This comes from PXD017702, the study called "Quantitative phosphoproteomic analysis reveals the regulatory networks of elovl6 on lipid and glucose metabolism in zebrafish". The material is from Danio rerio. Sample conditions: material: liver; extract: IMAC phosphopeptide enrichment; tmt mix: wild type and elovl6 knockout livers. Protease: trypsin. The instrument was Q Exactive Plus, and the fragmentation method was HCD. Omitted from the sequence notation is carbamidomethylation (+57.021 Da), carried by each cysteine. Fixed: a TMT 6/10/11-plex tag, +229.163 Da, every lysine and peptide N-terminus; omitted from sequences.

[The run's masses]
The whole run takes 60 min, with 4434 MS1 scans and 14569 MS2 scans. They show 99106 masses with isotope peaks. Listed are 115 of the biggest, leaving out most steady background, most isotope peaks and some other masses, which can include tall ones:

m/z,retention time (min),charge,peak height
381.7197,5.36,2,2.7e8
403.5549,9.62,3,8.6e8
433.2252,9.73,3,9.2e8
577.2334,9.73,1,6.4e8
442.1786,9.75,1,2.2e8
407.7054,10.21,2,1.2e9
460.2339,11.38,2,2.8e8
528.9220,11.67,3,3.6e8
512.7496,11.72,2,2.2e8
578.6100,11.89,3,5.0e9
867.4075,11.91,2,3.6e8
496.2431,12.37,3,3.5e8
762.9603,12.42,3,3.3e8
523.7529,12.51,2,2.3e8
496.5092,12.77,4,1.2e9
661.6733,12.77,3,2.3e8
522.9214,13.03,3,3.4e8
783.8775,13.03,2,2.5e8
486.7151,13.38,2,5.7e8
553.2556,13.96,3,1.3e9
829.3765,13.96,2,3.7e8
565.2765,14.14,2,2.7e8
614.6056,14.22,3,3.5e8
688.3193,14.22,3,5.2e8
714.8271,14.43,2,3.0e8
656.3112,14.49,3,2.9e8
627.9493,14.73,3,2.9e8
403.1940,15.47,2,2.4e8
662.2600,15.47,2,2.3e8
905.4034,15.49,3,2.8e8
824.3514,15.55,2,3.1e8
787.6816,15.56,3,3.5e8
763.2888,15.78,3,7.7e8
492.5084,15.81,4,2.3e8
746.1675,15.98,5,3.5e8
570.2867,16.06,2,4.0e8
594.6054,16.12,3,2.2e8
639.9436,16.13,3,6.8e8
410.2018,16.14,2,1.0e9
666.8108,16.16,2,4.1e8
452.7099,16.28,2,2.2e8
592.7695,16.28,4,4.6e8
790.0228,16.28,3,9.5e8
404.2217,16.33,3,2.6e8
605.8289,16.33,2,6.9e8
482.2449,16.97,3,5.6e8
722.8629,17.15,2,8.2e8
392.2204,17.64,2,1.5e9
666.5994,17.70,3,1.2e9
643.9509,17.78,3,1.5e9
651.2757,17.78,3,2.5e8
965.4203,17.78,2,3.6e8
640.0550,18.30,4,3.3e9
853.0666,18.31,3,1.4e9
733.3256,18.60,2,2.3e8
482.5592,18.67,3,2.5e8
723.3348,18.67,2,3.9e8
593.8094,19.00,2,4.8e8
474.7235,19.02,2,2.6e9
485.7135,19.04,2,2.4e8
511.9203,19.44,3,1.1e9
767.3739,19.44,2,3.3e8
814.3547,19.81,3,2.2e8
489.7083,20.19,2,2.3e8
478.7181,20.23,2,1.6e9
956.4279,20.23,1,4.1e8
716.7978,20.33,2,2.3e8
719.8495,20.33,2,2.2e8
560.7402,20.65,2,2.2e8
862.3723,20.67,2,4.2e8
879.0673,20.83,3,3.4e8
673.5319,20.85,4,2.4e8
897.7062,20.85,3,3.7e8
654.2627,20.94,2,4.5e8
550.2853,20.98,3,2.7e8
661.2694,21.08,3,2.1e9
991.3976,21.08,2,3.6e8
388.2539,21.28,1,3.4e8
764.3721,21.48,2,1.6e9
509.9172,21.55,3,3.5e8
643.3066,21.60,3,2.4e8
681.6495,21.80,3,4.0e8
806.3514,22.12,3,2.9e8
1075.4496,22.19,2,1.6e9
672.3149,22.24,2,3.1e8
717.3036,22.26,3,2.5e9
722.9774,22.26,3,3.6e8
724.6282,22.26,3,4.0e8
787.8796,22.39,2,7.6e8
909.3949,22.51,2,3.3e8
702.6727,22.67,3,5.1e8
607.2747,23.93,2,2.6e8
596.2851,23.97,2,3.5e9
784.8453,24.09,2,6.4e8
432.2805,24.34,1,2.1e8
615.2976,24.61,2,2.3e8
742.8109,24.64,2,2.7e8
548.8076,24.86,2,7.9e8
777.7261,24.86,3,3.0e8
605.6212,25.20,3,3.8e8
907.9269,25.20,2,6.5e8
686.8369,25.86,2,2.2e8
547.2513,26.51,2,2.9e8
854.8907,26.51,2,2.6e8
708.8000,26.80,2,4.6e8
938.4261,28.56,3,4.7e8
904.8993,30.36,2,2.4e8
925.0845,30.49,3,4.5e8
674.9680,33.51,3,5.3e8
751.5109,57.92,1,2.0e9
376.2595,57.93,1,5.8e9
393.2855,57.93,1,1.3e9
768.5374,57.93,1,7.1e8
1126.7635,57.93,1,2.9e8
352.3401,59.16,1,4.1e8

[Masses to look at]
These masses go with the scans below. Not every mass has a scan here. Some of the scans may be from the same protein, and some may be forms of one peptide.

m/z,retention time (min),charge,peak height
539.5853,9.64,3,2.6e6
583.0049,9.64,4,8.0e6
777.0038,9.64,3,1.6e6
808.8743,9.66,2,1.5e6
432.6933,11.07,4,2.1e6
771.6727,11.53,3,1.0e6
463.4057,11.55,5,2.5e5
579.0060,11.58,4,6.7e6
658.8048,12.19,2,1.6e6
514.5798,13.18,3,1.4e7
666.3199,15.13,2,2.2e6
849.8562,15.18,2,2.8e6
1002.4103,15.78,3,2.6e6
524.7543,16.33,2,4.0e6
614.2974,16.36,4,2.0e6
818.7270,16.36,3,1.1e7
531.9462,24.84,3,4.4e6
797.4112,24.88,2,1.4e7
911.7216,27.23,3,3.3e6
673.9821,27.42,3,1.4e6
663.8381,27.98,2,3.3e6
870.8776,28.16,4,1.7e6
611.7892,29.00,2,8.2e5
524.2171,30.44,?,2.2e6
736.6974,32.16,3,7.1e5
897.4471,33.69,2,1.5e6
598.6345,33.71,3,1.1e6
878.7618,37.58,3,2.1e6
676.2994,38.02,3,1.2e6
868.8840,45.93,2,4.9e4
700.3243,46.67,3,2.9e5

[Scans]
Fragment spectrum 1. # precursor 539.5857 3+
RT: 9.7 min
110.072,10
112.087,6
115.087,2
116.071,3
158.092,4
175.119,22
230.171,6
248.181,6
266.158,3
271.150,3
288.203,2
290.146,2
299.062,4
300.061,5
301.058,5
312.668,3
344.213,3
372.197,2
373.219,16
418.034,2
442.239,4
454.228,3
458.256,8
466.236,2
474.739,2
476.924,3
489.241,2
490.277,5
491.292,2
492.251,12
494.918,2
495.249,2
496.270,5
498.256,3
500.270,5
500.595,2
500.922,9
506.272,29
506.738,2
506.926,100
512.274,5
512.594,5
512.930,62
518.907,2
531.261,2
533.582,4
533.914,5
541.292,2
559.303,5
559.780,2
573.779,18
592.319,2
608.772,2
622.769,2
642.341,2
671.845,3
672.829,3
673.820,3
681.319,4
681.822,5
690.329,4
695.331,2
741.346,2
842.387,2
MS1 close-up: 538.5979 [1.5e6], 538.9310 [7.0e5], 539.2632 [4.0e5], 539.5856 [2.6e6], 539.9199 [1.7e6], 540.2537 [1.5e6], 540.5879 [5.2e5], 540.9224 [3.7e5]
ID: NNTTTCRS[Phospho]PTR (confidence 0.95)
Protein: TRAF3-interacting JNK-activating modulator isoform X1 (traf3ip3, A0A8M1RF45)
Interpreted peaks: 112.09 (Imm-R-NH3), 158.09 (y1-NH3), 175.12 (y1), 230.17 (cleaved tag), 344.21 (b1), 373.22 (y3), 442.24 (y4-H3PO4), 458.26 (b2), 506.93 (precursor-H3PO4+++), 531.26 (y9-H3PO4++), 533.58 (precursor-H2O+++), 533.91 (precursor-NH3+++), 541.29 (b3-H2O), 559.30 (b3), 573.78 (b8-H3PO4++), 622.77 (b8++), 642.34 (b4-H2O), 672.83 (b10-H3PO4++)

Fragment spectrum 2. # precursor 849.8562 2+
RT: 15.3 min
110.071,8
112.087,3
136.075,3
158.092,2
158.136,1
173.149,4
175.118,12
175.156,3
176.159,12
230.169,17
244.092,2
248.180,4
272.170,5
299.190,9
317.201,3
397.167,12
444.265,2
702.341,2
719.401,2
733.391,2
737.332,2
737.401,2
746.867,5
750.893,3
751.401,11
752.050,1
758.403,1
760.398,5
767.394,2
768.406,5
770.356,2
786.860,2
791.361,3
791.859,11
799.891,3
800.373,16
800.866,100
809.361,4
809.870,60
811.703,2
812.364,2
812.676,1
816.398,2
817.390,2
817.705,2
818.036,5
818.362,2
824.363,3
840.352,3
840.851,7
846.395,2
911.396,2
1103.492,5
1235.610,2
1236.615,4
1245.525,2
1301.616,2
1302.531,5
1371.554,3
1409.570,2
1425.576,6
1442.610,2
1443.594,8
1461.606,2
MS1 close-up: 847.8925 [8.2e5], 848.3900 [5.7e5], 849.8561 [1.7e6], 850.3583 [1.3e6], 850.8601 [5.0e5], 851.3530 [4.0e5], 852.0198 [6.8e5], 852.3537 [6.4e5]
ID: S[Phospho]GGGGYSSGGGGGYNR (confidence 0.90)
Protein: Cold-inducible RNA-binding protein A (cirbpa, Q566W6)
Interpreted peaks: 112.09 (Imm-R-NH3), 136.08 (Imm-Y), 158.09 (y1-NH3), 175.12 (y1), 230.17 (cleaved tag), 397.17 (b1), 737.33 (y8), 800.87 (precursor-H3PO4++), 824.36 (y9), 840.85 (precursor-H2O++), 911.40 (y10), 1245.53 (y14), 1302.53 (y15)

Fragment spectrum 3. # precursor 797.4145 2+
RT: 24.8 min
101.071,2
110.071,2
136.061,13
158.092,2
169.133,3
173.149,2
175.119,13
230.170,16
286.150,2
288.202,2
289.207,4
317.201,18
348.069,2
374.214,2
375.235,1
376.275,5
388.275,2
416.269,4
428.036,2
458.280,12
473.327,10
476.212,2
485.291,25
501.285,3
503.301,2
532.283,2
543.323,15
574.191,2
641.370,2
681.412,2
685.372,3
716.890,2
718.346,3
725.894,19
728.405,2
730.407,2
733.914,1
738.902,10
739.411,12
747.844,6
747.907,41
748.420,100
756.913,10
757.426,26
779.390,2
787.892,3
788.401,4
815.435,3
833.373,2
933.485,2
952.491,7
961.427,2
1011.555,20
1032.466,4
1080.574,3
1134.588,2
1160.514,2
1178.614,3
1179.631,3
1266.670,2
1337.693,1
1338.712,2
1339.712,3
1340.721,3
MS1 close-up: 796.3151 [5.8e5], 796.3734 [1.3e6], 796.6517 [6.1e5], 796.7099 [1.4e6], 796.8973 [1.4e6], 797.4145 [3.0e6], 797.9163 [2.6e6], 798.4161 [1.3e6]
ID: SVS[Phospho]PVSSPAVAQR (confidence 0.99)
Protein: Uncharacterized protein isoform X1 (LOC101884022, A0AC58IBV5)
Interpreted peaks: 101.07 (Imm-Q), 158.09 (y1-NH3), 175.12 (y1), 230.17 (cleaved tag), 286.15 (y2-NH3), 289.21 (a1), 317.20 (b1), 374.21 (y3), 388.28 (a2), 416.27 (b2), 485.29 (b3-H3PO4), 641.37 (y6), 681.41 (b5-H3PO4), 728.41 (y7), 748.42 (precursor-H3PO4++), 779.39 (b5), 788.40 (precursor-H2O++), 815.44 (y8), 1011.56 (y10), 1080.57 (y11-H3PO4)

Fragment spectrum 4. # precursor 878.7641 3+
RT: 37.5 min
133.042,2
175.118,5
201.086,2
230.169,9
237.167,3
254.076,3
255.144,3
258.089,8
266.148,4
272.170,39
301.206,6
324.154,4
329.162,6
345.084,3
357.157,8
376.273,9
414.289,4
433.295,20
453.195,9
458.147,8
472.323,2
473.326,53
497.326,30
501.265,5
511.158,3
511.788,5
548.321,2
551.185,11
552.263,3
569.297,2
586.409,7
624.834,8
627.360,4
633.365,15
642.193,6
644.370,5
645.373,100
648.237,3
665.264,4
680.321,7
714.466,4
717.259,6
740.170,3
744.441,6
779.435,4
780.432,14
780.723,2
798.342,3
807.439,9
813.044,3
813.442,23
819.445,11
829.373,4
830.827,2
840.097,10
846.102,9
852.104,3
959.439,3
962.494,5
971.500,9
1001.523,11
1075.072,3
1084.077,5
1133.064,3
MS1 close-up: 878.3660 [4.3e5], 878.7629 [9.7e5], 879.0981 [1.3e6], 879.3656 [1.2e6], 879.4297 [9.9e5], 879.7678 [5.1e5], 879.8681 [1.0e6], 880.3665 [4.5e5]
ID: ALT[Phospho]PESS[Phospho]PLTPESRPLPAEPR (confidence 0.80) or ALT[Phospho]PES[Phospho]SPLTPESRPLPAEPR (confidence 0.15)
Protein: Uncharacterized protein tbc1d10aa isoform X1 (tbc1d10aa, A0A8M3BBZ7)
Interpreted peaks for the leading candidate: 175.12 (y1), 230.17 (cleaved tag), 255.14 (y2-NH3), 272.17 (y2), 301.21 (b1), 414.29 (b2), 497.33 (b3-H3PO4), 511.79 (y9++), 569.30 (y5), 624.83 (y11++), 779.44 (y7), 780.43 (y14++), 846.10 (precursor-H3PO4+++), 971.50 (y18-H3PO4++), 1133.06 (b19-H3PO4++)

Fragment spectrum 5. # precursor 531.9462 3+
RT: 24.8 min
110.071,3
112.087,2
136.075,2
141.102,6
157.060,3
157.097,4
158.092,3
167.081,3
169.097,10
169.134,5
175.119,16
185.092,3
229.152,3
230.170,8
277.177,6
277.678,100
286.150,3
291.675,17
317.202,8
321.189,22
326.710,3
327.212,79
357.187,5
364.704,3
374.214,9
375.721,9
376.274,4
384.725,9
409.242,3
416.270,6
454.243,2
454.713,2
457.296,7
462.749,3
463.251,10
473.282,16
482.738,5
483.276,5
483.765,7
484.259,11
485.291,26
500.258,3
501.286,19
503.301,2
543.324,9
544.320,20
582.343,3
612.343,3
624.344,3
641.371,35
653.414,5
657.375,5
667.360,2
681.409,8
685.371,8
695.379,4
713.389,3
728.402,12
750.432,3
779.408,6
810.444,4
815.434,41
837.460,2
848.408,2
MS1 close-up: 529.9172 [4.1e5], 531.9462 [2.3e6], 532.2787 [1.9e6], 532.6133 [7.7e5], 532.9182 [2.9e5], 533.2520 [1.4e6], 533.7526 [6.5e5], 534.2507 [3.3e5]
The same neutral mass as scan 3, at another charge and at about the same time. Recurring here: that scan's b1, b2, y1, y3, y6, y7 and y8.
ID: SVS[Phospho]PVSSPAVAQR (confidence 0.99)
Protein: Uncharacterized protein isoform X1 (LOC101884022, A0AC58IBV5)
Interpreted peaks: 112.09 (Imm-R-NH3), 158.09 (y1-NH3), 175.12 (y1), 230.17 (cleaved tag), 286.15 (y2-NH3), 317.20 (b1), 321.19 (y6++), 357.19 (y3-NH3), 364.70 (y7++), 374.21 (y3), 416.27 (b2), 473.28 (y4), 485.29 (b3-H3PO4), 544.32 (y5), 582.34 (b4-H3PO4), 624.34 (y6-NH3), 641.37 (y6), 681.41 (b5-H3PO4), 728.40 (y7), 815.43 (y8), 848.41 (b6-H2O)

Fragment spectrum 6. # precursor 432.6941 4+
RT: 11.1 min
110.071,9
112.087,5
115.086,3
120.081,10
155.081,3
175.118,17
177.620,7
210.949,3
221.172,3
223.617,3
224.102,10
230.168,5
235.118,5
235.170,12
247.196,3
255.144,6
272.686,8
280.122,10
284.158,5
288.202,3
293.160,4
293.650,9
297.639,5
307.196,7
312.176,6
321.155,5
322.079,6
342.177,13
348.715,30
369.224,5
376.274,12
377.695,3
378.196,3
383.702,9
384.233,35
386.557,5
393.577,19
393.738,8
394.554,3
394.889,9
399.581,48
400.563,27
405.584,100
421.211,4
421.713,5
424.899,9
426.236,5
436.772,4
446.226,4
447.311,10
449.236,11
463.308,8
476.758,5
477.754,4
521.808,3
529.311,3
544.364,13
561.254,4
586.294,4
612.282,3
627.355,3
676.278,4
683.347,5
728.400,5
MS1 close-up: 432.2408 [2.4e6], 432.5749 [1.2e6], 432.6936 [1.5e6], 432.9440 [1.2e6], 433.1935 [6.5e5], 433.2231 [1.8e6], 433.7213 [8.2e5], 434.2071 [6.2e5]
ID: S[Phospho]M[Oxidation]DDLSAPHHHR (confidence 0.99)
Protein: Coiled-coil domain-containing protein 85C-B (ccdc85cb, Q6DHL7)
Interpreted peaks: 110.07 (Imm-H), 112.09 (Imm-R-NH3), 175.12 (y1), 230.17 (cleaved tag), 293.65 (y4++), 312.18 (y2), 342.18 (y5++), 377.70 (y6++), 421.21 (y7++), 421.71 (y7++ isotope), 446.23 (b2-H3PO4), 449.24 (y3), 477.75 (y8++), 561.25 (b3-H3PO4), 586.29 (y4), 676.28 (b4-H3PO4), 683.35 (y5)

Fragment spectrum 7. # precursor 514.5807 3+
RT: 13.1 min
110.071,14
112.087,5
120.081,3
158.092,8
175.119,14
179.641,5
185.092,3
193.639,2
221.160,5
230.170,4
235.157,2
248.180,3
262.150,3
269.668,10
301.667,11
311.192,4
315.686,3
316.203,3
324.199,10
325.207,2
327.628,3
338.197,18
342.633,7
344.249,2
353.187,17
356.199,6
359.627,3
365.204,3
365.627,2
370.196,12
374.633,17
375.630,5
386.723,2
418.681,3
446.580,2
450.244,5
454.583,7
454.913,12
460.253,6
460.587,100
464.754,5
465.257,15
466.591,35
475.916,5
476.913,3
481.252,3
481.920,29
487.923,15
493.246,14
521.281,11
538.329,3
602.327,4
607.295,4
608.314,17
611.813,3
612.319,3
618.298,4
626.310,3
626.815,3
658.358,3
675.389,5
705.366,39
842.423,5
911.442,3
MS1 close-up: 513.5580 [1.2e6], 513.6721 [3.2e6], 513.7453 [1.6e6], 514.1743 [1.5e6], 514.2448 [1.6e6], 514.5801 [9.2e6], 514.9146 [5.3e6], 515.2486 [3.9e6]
ID: RM[Oxidation]S[Phospho]HPSAFAGR (confidence 0.99)
Protein: Uncharacterized protein isoform X1 (zgc:65895, A0AC58JQU2)
Interpreted peaks: 110.07 (Imm-H), 112.09 (Imm-R-NH3), 120.08 (Imm-F), 158.09 (y1-NH3), 175.12 (y1), 193.64 (b1++), 230.17 (cleaved tag), 301.67 (b3-H3PO4++), 353.19 (y7++), 370.20 (b4-H3PO4++), 450.24 (y4), 481.92 (precursor-H3PO4+++), 493.25 (precursor-CH4SO+++), 521.28 (y5), 602.33 (b3-H3PO4), 608.31 (y6), 705.37 (y7), 842.42 (y8), 911.44 (y9-H3PO4)

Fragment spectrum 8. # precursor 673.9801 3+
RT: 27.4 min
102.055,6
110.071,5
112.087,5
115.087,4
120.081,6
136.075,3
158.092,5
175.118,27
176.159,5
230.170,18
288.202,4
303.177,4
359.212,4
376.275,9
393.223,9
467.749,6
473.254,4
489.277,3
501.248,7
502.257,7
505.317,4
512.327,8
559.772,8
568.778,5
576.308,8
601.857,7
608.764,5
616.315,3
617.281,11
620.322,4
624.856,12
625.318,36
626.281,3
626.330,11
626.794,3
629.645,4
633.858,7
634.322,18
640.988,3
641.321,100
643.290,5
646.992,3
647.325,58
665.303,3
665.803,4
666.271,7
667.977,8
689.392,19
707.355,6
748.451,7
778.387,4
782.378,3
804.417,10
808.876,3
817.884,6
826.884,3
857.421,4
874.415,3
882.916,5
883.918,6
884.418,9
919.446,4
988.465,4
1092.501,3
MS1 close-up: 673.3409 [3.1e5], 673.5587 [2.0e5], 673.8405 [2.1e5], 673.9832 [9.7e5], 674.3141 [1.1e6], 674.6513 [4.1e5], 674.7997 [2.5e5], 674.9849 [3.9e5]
ID: ENFSARS[Phospho]DDLSSNIR (confidence 0.99)
Protein: Family with sequence similarity 110 member C (fam110c, X1WC17)
Interpreted peaks: 102.06 (Imm-E), 112.09 (Imm-R-NH3), 120.08 (Imm-F), 158.09 (y1-NH3), 175.12 (y1), 230.17 (cleaved tag), 288.20 (y2), 359.21 (b1), 467.75 (b6++), 473.25 (b2), 489.28 (y4), 502.26 (b7-H3PO4++), 559.77 (b8-H3PO4++), 576.31 (y5), 608.76 (b8++), 617.28 (b9-H3PO4++), 620.32 (b3), 641.32 (precursor-H3PO4+++), 666.27 (b9++), 667.98 (precursor-H2O+++), 689.39 (y6), 707.36 (b4), 778.39 (b5), 782.38 (y14-H3PO4++), 804.42 (y7), 817.88 (b13-H3PO4++), 919.45 (y8), 988.47 (y9-H3PO4)

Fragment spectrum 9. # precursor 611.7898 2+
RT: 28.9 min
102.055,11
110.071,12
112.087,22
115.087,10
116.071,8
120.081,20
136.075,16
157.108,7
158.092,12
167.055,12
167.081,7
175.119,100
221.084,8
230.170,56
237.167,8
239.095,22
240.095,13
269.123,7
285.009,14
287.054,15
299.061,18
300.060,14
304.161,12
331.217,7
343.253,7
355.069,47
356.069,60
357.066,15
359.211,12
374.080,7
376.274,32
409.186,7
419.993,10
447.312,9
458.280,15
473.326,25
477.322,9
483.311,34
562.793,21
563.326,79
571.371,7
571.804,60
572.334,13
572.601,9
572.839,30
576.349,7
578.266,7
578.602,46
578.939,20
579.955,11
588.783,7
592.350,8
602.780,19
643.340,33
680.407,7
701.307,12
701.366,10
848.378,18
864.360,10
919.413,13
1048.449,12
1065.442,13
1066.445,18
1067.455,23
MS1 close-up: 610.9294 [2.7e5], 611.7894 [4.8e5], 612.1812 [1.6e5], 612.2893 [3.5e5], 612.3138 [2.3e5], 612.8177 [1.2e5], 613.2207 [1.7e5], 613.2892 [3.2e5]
ID: EVY[Phospho]FAER (confidence 0.99)
Protein: Cysteine-rich protein 1 (crip1, Q5BKV7)
Interpreted peaks: 102.06 (Imm-E), 112.09 (Imm-R-NH3), 120.08 (Imm-F), 136.08 (Imm-Y), 157.11 (y1-H2O), 158.09 (y1-NH3), 175.12 (y1), 230.17 (cleaved tag), 304.16 (y2), 331.22 (a1), 359.21 (b1), 458.28 (b2), 562.79 (precursor-H3PO4++), 602.78 (precursor-H2O++), 701.31 (b3), 848.38 (b4), 864.36 (y6), 919.41 (b5), 1048.45 (b6)

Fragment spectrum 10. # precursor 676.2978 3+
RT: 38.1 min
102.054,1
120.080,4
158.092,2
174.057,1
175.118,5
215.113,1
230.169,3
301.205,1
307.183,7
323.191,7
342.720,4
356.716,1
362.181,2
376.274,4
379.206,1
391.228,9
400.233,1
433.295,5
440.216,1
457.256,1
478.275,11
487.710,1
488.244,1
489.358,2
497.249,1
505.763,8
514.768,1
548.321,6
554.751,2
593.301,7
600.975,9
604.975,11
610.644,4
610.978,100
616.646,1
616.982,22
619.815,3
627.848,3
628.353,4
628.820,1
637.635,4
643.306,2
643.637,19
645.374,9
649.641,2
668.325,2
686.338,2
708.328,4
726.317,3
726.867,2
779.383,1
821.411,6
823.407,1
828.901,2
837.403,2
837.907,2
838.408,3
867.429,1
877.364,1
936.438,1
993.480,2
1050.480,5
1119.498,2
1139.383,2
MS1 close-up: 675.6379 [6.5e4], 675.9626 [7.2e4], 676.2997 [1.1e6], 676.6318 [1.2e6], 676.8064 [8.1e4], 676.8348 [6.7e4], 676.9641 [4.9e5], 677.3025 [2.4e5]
ID: ASS[Phospho]RVS[Phospho]GGDIDDVFGR (confidence 0.50) or AS[Phospho]SRVS[Phospho]GGDIDDVFGR (confidence 0.50)
Protein: Syntaxin-7 (stx7l, A0AC58I6H3)
Interpreted peaks for the leading candidate: 120.08 (Imm-F), 158.09 (y1-NH3), 175.12 (y1), 215.11 (y2-NH3), 230.17 (cleaved tag), 301.21 (b1), 307.18 (b4-H3PO4++), 356.72 (b5-H3PO4++), 362.18 (y3-NH3), 379.21 (y3), 440.22 (b6-H3PO4++), 457.26 (b3-H3PO4), 478.28 (y4), 554.75 (b9-H3PO4++), 593.30 (y5), 643.64 (precursor-H3PO4+++), 708.33 (y6), 726.32 (b12-H3PO4++), 821.41 (y7), 936.44 (y8), 1050.48 (y10), 1119.50 (y11-H3PO4)

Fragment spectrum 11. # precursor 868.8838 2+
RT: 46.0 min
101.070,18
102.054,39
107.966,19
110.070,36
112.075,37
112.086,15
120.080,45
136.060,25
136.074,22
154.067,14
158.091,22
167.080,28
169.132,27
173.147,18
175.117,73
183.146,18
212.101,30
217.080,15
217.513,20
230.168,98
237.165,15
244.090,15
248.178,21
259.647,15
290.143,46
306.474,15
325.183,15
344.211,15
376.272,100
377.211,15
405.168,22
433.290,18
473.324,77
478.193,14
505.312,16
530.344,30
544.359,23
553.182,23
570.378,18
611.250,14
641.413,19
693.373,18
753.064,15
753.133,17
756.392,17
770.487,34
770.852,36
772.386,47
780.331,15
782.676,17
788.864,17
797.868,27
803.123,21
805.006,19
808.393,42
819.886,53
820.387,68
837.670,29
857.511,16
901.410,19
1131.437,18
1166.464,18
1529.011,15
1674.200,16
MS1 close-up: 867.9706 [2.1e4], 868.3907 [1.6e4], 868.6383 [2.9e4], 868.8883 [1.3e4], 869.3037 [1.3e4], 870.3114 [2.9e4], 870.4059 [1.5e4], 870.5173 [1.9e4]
ID: unknown

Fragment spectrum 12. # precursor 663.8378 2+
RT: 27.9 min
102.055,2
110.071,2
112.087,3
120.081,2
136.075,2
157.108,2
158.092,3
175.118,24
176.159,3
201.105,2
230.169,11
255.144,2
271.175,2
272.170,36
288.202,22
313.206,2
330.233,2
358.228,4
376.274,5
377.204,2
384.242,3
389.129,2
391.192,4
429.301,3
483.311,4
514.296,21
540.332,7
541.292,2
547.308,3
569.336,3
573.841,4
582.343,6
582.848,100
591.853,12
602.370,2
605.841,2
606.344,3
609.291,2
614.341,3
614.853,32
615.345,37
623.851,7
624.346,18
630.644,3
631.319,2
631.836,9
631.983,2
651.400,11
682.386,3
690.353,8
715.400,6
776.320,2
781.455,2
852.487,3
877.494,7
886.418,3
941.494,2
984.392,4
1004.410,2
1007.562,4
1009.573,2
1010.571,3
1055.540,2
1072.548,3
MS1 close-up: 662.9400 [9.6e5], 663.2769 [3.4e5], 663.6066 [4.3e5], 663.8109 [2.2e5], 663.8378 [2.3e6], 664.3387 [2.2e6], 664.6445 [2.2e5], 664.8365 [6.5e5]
ID: M[Oxidation]AVVS[Phospho]PELR (confidence 0.95)
Protein: Choline dehydrogenase (chdh, E7EY13)
Interpreted peaks: 102.06 (Imm-E), 112.09 (Imm-R-NH3), 157.11 (y1-H2O), 158.09 (y1-NH3), 175.12 (y1), 230.17 (cleaved tag), 271.18 (y2-NH3), 288.20 (y2), 377.20 (b1), 384.24 (b2-CH4SO), 483.31 (b3-CH4SO), 514.30 (y4), 547.31 (b3), 614.85 (precursor-H3PO4++), 631.84 (precursor-CH4SO++), 682.39 (y6-H3PO4), 715.40 (b5-H3PO4), 781.46 (y7-H3PO4), 852.49 (y8-H3PO4), 941.49 (b7-H3PO4)

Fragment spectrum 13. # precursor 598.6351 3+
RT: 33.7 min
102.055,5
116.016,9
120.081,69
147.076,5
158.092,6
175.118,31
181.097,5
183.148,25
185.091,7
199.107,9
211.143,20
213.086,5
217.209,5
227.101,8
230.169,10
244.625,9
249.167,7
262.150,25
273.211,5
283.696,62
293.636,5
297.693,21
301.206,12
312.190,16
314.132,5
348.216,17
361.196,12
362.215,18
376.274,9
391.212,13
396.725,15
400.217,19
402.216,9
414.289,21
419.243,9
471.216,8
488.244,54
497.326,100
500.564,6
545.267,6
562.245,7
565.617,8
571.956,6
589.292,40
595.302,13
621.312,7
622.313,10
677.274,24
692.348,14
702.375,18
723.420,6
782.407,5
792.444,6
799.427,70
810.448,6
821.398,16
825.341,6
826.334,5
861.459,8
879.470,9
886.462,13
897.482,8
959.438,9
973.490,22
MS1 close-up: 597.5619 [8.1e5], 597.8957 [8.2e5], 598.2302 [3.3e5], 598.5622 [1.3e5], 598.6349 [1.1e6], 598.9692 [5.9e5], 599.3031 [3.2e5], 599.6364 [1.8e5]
ID: ALT[Phospho]PESSPLTPESR (confidence 0.99)
Protein: Uncharacterized protein tbc1d10aa isoform X1 (tbc1d10aa, A0A8M3BBZ7)
Interpreted peaks: 102.06 (Imm-E), 158.09 (y1-NH3), 175.12 (y1), 181.10 (internal-TP-H2O), 183.15 (internal-PL-CO), 185.09 (internal-SP), 199.11 (internal-TP), 211.14 (internal-PL), 227.10 (internal-PE), 230.17 (cleaved tag), 244.63 (y4++), 262.15 (y2), 273.21 (a1), 301.21 (b1), 312.19 (internal-PLT), 314.13 (internal-PES), 391.21 (y7-H2O++), 400.22 (y7++), 414.29 (b2), 471.22 (y4-NH3), 488.24 (y4), 497.33 (b3-H3PO4), 589.29 (y5), 595.30 (b3), 692.35 (b4), 702.38 (y6), 723.42 (b5-H3PO4), 782.41 (y7-NH3), 799.43 (y7), 810.45 (b6-H3PO4), 821.40 (b5), 886.46 (y8), 897.48 (b7-H3PO4), 973.49 (y9)

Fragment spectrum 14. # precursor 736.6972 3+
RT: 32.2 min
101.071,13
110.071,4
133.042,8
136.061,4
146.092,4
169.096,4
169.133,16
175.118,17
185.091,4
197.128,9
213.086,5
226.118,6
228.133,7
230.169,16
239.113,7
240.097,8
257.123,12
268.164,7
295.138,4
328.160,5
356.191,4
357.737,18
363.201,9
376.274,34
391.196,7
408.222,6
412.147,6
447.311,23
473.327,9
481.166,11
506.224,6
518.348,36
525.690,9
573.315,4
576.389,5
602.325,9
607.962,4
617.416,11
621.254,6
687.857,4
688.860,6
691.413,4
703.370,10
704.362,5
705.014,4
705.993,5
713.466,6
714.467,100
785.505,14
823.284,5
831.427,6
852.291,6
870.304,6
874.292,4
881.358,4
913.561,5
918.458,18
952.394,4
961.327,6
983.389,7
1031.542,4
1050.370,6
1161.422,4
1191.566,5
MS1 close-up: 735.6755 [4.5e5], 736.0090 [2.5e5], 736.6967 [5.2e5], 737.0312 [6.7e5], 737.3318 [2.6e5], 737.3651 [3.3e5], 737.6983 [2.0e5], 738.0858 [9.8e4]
ID: unassigned

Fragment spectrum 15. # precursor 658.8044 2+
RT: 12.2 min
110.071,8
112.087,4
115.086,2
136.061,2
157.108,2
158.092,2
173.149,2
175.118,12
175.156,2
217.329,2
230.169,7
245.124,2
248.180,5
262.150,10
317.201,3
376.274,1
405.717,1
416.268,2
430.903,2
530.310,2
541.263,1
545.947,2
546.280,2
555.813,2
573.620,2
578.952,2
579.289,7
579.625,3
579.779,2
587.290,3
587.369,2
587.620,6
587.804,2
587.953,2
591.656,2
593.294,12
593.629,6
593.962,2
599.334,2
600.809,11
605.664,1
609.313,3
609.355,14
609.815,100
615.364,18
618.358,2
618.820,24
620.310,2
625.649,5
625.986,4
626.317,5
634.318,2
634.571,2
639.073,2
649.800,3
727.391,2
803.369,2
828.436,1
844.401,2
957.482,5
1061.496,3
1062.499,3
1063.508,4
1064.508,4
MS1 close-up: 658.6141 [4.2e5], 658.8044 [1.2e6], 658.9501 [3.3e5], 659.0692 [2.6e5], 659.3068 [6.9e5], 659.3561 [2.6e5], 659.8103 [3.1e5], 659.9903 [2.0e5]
ID: SVNS[Phospho]QTESR (confidence 0.85) or SVNSQT[Phospho]ESR (confidence 0.10)
Protein: Uncharacterized protein isoform X1 (zgc:153675, A0A8M2BFL5)
Interpreted peaks for the leading candidate: 112.09 (Imm-R-NH3), 157.11 (y1-H2O), 158.09 (y1-NH3), 175.12 (y1), 230.17 (cleaved tag), 245.12 (y2-NH3), 262.15 (y2), 317.20 (b1), 416.27 (b2), 530.31 (b3), 599.33 (b4-H3PO4), 609.82 (precursor-H3PO4++), 649.80 (precursor-H2O++), 727.39 (b5-H3PO4), 803.37 (y7-H3PO4), 828.44 (b6-H3PO4), 957.48 (b7-H3PO4)

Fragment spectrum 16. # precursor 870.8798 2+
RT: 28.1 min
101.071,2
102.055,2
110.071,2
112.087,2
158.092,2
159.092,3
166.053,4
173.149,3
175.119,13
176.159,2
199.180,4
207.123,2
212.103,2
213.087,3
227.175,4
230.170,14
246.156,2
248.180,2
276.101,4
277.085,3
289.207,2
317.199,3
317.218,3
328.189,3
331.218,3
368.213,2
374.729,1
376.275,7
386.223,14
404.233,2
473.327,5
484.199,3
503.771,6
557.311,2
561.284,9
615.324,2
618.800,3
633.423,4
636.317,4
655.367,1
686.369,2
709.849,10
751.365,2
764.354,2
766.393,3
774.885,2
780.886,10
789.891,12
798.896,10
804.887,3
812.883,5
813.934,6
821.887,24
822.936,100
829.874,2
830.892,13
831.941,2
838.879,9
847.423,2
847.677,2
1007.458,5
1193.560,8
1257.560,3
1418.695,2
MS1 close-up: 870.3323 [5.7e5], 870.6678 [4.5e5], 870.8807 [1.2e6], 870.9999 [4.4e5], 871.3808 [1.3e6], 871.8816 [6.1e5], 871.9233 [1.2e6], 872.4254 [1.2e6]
ID: SS[Phospho]YSPCEVSPYR (confidence 0.45) or SSYS[Phospho]PCEVSPYR (confidence 0.40)
Protein: Histone-lysine N-methyltransferase, H3 lysine-79 specific isoform X1 (dot1l, A0AC58II20)
Interpreted peaks for the leading candidate: 102.06 (Imm-E), 112.09 (Imm-R-NH3), 158.09 (y1-NH3), 175.12 (y1), 230.17 (cleaved tag), 289.21 (a1), 317.20 (b1), 386.22 (b2-H3PO4), 484.20 (b2), 636.32 (b4-H3PO4), 821.89 (precursor-H3PO4++), 1007.46 (y8), 1257.56 (y10)

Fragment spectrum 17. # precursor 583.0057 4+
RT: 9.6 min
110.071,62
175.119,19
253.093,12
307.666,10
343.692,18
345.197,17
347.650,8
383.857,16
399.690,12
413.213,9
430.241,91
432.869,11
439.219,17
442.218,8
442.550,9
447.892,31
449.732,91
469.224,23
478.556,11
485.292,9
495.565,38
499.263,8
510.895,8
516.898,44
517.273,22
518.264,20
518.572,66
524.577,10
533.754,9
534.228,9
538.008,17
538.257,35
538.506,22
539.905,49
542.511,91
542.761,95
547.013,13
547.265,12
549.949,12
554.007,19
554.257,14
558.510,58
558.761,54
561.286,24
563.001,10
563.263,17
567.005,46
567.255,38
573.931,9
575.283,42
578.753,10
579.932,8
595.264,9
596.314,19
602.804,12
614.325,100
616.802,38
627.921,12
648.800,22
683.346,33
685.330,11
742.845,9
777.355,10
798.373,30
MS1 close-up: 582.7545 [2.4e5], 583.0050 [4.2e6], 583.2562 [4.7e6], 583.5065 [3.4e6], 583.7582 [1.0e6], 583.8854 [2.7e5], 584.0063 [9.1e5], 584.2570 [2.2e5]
ID: DGQRPDHNM[Oxidation]HDS[Phospho]PSPASR (confidence 0.98)
Protein: Pre-mRNA 3' end processing protein WDR33 isoform X1 (wdr33, A0AC58GQY6)
Interpreted peaks: 110.07 (Imm-H), 175.12 (y1), 253.09 (internal-DH), 307.67 (y6++), 343.69 (b4++), 345.20 (b1), 383.86 (b8+++), 399.69 (y8-H3PO4++), 413.21 (y4-NH3), 430.24 (y4), 432.87 (b9+++), 449.73 (b6++), 478.56 (b10+++), 499.26 (y5-H2O), 516.90 (b11+++), 517.27 (y5), 518.26 (b7++), 558.51 (precursor-H3PO4++++), 558.76 (precursor-H3PO4++++ isotope), 567.01 (precursor-CH4SO++++), 567.26 (precursor-CH4SO++++ isotope), 575.28 (b8++), 578.75 (precursor-NH3++++), 596.31 (y6-H2O), 614.33 (y6), 648.80 (b9++), 683.35 (y7-H3PO4), 798.37 (y8-H3PO4)

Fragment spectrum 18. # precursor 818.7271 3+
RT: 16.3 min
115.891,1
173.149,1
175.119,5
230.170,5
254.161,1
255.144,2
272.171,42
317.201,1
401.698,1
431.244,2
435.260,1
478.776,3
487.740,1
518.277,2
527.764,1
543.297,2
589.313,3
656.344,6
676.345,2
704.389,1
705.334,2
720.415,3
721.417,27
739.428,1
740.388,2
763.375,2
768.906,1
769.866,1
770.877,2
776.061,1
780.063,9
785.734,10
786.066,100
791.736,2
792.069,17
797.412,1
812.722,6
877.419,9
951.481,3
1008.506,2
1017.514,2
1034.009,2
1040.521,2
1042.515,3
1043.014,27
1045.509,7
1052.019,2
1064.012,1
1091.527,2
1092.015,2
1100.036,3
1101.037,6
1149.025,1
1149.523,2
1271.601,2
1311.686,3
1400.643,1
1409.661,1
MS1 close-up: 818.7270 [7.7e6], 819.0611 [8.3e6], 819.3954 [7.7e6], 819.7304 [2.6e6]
ID: SNSASSGGPAPEESGKNS[Phospho]PR (confidence 0.99)
Protein: Cytoskeleton-associated protein 4 (ckap4, Q6NW47)
Interpreted peaks: 175.12 (y1), 230.17 (cleaved tag), 254.16 (y2-H2O), 255.14 (y2-NH3), 272.17 (y2), 317.20 (b1), 431.24 (b2), 435.26 (y6-H3PO4++), 478.78 (y7-H3PO4++), 518.28 (b3), 527.76 (y7++), 543.30 (y8-H3PO4++), 589.31 (b4), 656.34 (y10-H3PO4++), 676.35 (b5), 705.33 (y10++), 740.39 (y12-H3PO4++), 763.38 (b6), 768.91 (y13-H3PO4++), 786.07 (precursor-H3PO4+++), 797.41 (y14-H3PO4++), 812.72 (precursor-H2O+++), 877.42 (b8), 951.48 (b16++), 1008.51 (b17++), 1017.51 (a10), 1043.01 (b18-H3PO4++), 1045.51 (b10), 1271.60 (b12), 1311.69 (y10-H3PO4), 1400.64 (b13), 1409.66 (y10)

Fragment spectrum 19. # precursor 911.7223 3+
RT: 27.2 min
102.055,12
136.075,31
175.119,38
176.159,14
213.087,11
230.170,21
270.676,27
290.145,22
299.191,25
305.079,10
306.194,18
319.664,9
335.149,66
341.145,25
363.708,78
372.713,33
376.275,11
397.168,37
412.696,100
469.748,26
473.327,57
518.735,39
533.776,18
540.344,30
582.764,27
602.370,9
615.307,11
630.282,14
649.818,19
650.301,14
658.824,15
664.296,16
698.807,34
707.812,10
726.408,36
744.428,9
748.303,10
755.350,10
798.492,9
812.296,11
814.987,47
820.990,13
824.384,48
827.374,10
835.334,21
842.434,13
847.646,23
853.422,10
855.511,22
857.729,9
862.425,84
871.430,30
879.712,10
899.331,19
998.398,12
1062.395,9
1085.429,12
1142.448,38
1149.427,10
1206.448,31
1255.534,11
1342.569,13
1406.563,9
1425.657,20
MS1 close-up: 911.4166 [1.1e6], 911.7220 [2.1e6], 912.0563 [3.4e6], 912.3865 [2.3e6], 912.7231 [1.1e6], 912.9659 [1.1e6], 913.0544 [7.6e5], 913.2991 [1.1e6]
ID: RAT[Phospho]ADPDQYSLGSYSSM[Oxidation]QDCR (confidence 0.99)
Protein: Rap guanine nucleotide exchange factor 2 (rapgef2b, A0A8M6Z2S8)
Interpreted peaks: 136.08 (Imm-Y), 175.12 (y1), 213.09 (internal-DP), 230.17 (cleaved tag), 270.68 (b3-H3PO4++), 306.19 (b4-H3PO4++), 319.66 (b3++), 335.15 (y2), 341.15 (internal-PDQ), 363.71 (b5-H3PO4++), 412.70 (b5++), 469.75 (b7-H3PO4++), 518.74 (b7++), 533.78 (b8-H3PO4++), 540.34 (b3-H3PO4), 582.76 (b8++), 615.31 (b9-H3PO4++), 658.82 (b10-H3PO4++), 664.30 (b9++), 698.81 (b10-H2O++), 707.81 (b10++), 726.41 (b5-H3PO4), 748.30 (y6-CH4SO), 755.35 (b11-H2O++), 812.30 (y6), 824.38 (b5), 827.37 (b13-H2O++), 835.33 (y7-CH4SO), 899.33 (y7), 998.40 (y8-CH4SO), 1062.40 (y8), 1085.43 (y9-CH4SO), 1142.45 (y10-CH4SO), 1149.43 (y9), 1206.45 (y10), 1255.53 (y11-CH4SO), 1342.57 (y12-CH4SO), 1406.56 (y12)

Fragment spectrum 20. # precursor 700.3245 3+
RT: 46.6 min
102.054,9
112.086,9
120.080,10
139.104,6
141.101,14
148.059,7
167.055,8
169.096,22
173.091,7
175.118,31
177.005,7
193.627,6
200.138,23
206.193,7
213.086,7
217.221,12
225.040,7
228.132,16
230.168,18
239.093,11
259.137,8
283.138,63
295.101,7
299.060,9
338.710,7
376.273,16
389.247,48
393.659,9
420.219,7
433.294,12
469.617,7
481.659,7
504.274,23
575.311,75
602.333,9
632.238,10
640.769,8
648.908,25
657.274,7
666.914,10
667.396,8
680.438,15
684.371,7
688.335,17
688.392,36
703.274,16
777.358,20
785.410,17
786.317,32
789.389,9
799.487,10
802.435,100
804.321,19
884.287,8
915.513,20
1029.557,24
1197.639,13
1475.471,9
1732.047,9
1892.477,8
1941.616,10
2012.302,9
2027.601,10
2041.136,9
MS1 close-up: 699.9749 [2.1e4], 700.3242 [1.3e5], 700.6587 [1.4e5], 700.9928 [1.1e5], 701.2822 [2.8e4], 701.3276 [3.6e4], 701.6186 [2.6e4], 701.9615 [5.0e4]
ID: no peptide assigned

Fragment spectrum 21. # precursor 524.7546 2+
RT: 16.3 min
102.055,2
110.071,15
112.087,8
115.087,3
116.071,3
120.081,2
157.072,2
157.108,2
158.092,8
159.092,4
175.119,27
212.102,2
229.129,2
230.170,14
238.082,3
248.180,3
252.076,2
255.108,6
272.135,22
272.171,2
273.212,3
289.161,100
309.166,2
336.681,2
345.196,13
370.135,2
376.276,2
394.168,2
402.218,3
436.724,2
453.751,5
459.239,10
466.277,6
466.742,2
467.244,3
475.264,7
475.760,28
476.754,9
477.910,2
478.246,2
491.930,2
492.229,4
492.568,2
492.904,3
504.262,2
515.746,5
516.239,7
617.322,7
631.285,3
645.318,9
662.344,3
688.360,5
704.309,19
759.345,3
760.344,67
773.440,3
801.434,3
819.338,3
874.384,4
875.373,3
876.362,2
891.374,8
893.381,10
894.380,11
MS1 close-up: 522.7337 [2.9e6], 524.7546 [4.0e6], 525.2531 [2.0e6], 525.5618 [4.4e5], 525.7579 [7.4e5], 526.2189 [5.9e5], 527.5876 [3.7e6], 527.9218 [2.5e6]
ID: DGGWDNR (confidence 0.99)
Protein: Complement factor H like 4 precursor (cfhl4, E2FHP8)
Interpreted peaks: 112.09 (Imm-R-NH3), 157.11 (y1-H2O), 158.09 (y1-NH3), 159.09 (Imm-W), 175.12 (y1), 230.17 (cleaved tag), 272.14 (y2-NH3), 289.16 (y2), 345.20 (b1), 402.22 (b2), 459.24 (b3), 515.75 (precursor-H2O++), 516.24 (precursor-NH3++), 617.32 (a4), 645.32 (b4), 704.31 (y6), 760.34 (b5), 874.38 (b6)

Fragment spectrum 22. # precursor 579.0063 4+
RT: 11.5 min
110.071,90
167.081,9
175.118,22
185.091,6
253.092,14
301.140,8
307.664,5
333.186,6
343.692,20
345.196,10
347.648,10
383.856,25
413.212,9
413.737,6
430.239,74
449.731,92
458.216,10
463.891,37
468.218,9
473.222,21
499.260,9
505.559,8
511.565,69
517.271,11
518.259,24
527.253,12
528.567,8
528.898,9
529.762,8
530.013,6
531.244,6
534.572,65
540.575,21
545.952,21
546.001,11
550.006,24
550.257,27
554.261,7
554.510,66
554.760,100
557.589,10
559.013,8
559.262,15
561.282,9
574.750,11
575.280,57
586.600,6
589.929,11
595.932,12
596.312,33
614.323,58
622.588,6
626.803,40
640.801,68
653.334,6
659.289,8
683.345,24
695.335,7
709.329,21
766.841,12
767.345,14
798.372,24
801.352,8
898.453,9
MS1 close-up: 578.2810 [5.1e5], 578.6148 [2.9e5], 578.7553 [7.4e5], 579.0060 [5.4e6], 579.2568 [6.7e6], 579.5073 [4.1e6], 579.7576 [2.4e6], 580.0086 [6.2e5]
Against scan 17, the neutral mass is about 16.00 Da lighter. The peaks in common include that scan's b7++, b8++, b8+++, y1, y4, y5, y6 and y6++. Shifted by that mass, divided by the ion's charge: that scan's b9++ to 640.80, b10+++ to 473.22, b11+++ to 511.57.
ID: DGQRPDHNMHDS[Phospho]PSPASR (confidence 0.98)
Protein: Pre-mRNA 3' end processing protein WDR33 isoform X1 (wdr33, A0AC58GQY6)
Interpreted peaks: 110.07 (Imm-H), 167.08 (internal-PS-H2O), 175.12 (y1), 185.09 (internal-PS), 253.09 (internal-DH), 307.66 (y6++), 333.19 (y3), 343.69 (b4++), 345.20 (b1), 383.86 (b8+++), 413.21 (y4-NH3), 430.24 (y4), 449.73 (b6++), 468.22 (y9-H3PO4++), 473.22 (b10+++), 499.26 (y5-H2O), 511.57 (b11+++), 517.27 (y5), 518.26 (b7++), 554.51 (precursor-H3PO4++++), 554.76 (precursor-H3PO4++++ isotope), 574.75 (precursor-NH3++++), 575.28 (b8++), 596.31 (y6-H2O), 614.32 (y6), 640.80 (b9++), 659.29 (y12-H3PO4++), 683.35 (y7-H3PO4), 709.33 (b10++), 766.84 (b11++), 767.35 (b11++ isotope), 798.37 (y8-H3PO4), 801.35 (b12-H3PO4++), 898.45 (b6)

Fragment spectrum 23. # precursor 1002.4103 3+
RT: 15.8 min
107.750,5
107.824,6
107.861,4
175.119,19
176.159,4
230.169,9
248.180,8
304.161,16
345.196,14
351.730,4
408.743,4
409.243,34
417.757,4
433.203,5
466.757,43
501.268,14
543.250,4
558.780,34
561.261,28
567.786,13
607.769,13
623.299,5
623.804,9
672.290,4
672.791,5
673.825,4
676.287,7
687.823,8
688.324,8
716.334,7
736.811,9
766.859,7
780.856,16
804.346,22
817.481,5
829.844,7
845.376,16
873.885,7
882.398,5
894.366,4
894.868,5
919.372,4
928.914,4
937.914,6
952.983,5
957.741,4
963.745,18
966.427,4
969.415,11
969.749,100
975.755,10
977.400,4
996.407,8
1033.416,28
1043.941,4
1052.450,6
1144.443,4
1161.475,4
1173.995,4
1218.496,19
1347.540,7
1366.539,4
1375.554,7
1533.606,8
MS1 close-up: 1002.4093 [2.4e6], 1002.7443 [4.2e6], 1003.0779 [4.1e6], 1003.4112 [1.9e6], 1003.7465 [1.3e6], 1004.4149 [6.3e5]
ID: DKDDS[Phospho]DEEGEEGQGGDQDQEER (confidence 0.99)
Protein: Double-strand-break repair protein rad21 homolog A (rad21a, Q6TEL1)
Interpreted peaks: 175.12 (y1), 230.17 (cleaved tag), 304.16 (y2), 345.20 (b1), 351.73 (b2++), 409.24 (b3++), 433.20 (y3), 466.76 (b4++), 501.27 (b5-H3PO4++), 543.25 (y4-H2O), 558.78 (b6-H3PO4++), 561.26 (y4), 607.77 (b6++), 623.30 (b7-H3PO4++), 672.29 (b7++), 672.79 (b7++ isotope), 676.29 (y5), 687.82 (b8-H3PO4++), 688.32 (b8-H3PO4++ isotope), 716.33 (b9-H3PO4++), 736.81 (b8++), 780.86 (b10-H3PO4++), 804.35 (y6), 817.48 (b3), 829.84 (b10++), 845.38 (b11-H3PO4++), 873.89 (b12-H3PO4++), 894.37 (b11++), 894.87 (b11++ isotope), 919.37 (y7), 937.91 (b13-H3PO4++), 966.43 (b14-H3PO4++), 969.75 (precursor-H3PO4+++), 996.41 (precursor-H2O+++), 1033.42 (y9), 1052.45 (b16-H3PO4++), 1144.44 (y10-NH3), 1161.48 (y10), 1174.00 (b18-H3PO4++), 1218.50 (y11), 1347.54 (y12), 1533.61 (y14)

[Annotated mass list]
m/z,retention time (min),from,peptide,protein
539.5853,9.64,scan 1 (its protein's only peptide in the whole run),NNTTTCRS[Phospho]PTR,traf3ip3 (rests on one peptide)
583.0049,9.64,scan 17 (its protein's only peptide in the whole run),DGQRPDHNM[Oxidation]HDS[Phospho]PSPASR,wdr33 (rests on one peptide)
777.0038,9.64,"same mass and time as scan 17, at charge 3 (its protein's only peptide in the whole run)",DGQRPDHNM[Oxidation]HDS[Phospho]PSPASR,wdr33 (rests on one peptide)
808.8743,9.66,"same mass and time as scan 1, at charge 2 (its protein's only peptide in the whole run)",NNTTTCRS[Phospho]PTR,traf3ip3 (rests on one peptide)
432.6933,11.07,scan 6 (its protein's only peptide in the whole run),S[Phospho]M[Oxidation]DDLSAPHHHR,ccdc85cb (rests on one peptide)
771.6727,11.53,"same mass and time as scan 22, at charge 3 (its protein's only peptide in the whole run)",DGQRPDHNMHDS[Phospho]PSPASR,wdr33 (rests on one peptide)
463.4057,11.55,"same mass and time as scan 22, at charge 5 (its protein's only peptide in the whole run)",DGQRPDHNMHDS[Phospho]PSPASR,wdr33 (rests on one peptide)
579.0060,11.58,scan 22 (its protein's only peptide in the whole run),DGQRPDHNMHDS[Phospho]PSPASR,wdr33 (rests on one peptide)
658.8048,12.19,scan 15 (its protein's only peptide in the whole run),SVNS[Phospho]QTESR (site uncertain),Uncharacterized protein isoform X1 (A0A8M2BFL5) (rests on one peptide)
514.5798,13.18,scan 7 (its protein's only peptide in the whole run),RM[Oxidation]S[Phospho]HPSAFAGR,Uncharacterized protein isoform X1 (A0AC58JQU2) (rests on one peptide)
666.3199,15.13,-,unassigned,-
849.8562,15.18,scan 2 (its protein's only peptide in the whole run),S[Phospho]GGGGYSSGGGGGYNR,cirbpa (rests on one peptide)
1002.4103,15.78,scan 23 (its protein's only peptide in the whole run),DKDDS[Phospho]DEEGEEGQGGDQDQEER,rad21a (rests on one peptide)
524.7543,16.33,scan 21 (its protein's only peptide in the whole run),DGGWDNR,cfhl4 (rests on one peptide)
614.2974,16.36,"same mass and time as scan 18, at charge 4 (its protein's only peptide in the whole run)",SNSASSGGPAPEESGKNS[Phospho]PR,ckap4 (rests on one peptide)
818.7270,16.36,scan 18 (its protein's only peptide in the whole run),SNSASSGGPAPEESGKNS[Phospho]PR,ckap4 (rests on one peptide)
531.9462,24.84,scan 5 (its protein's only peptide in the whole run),SVS[Phospho]PVSSPAVAQR,Uncharacterized protein isoform X1 (A0AC58IBV5) (rests on one peptide)
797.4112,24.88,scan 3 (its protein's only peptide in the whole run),SVS[Phospho]PVSSPAVAQR,Uncharacterized protein isoform X1 (A0AC58IBV5) (rests on one peptide)
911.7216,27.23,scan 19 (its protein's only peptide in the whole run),RAT[Phospho]ADPDQYSLGSYSSM[Oxidation]QDCR,rapgef2b (rests on one peptide)
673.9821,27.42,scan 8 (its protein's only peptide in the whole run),ENFSARS[Phospho]DDLSSNIR,fam110c (rests on one peptide)
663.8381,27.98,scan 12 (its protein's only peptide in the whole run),M[Oxidation]AVVS[Phospho]PELR,chdh (rests on one peptide)
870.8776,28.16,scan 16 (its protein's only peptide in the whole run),SS[Phospho]YSPCEVSPYR (site uncertain),dot1l (rests on one peptide)
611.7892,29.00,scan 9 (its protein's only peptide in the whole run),EVY[Phospho]FAER,crip1 (rests on one peptide)
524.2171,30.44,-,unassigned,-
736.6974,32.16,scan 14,unassigned,-
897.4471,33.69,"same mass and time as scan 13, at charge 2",ALT[Phospho]PESSPLTPESR,tbc1d10aa
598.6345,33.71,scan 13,ALT[Phospho]PESSPLTPESR,tbc1d10aa
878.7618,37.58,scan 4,ALT[Phospho]PESS[Phospho]PLTPESRPLPAEPR (site uncertain),tbc1d10aa
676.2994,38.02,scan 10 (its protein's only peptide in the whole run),ASS[Phospho]RVS[Phospho]GGDIDDVFGR (site uncertain),stx7l (rests on one peptide)
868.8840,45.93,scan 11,unassigned,-
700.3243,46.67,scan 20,unassigned,-

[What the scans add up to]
- Scans 4 and 13: 2 peptides of Uncharacterized protein tbc1d10aa isoform X1 (tbc1d10aa, A0A8M3BBZ7). These scans cover residues 734-754 of its 896 residues.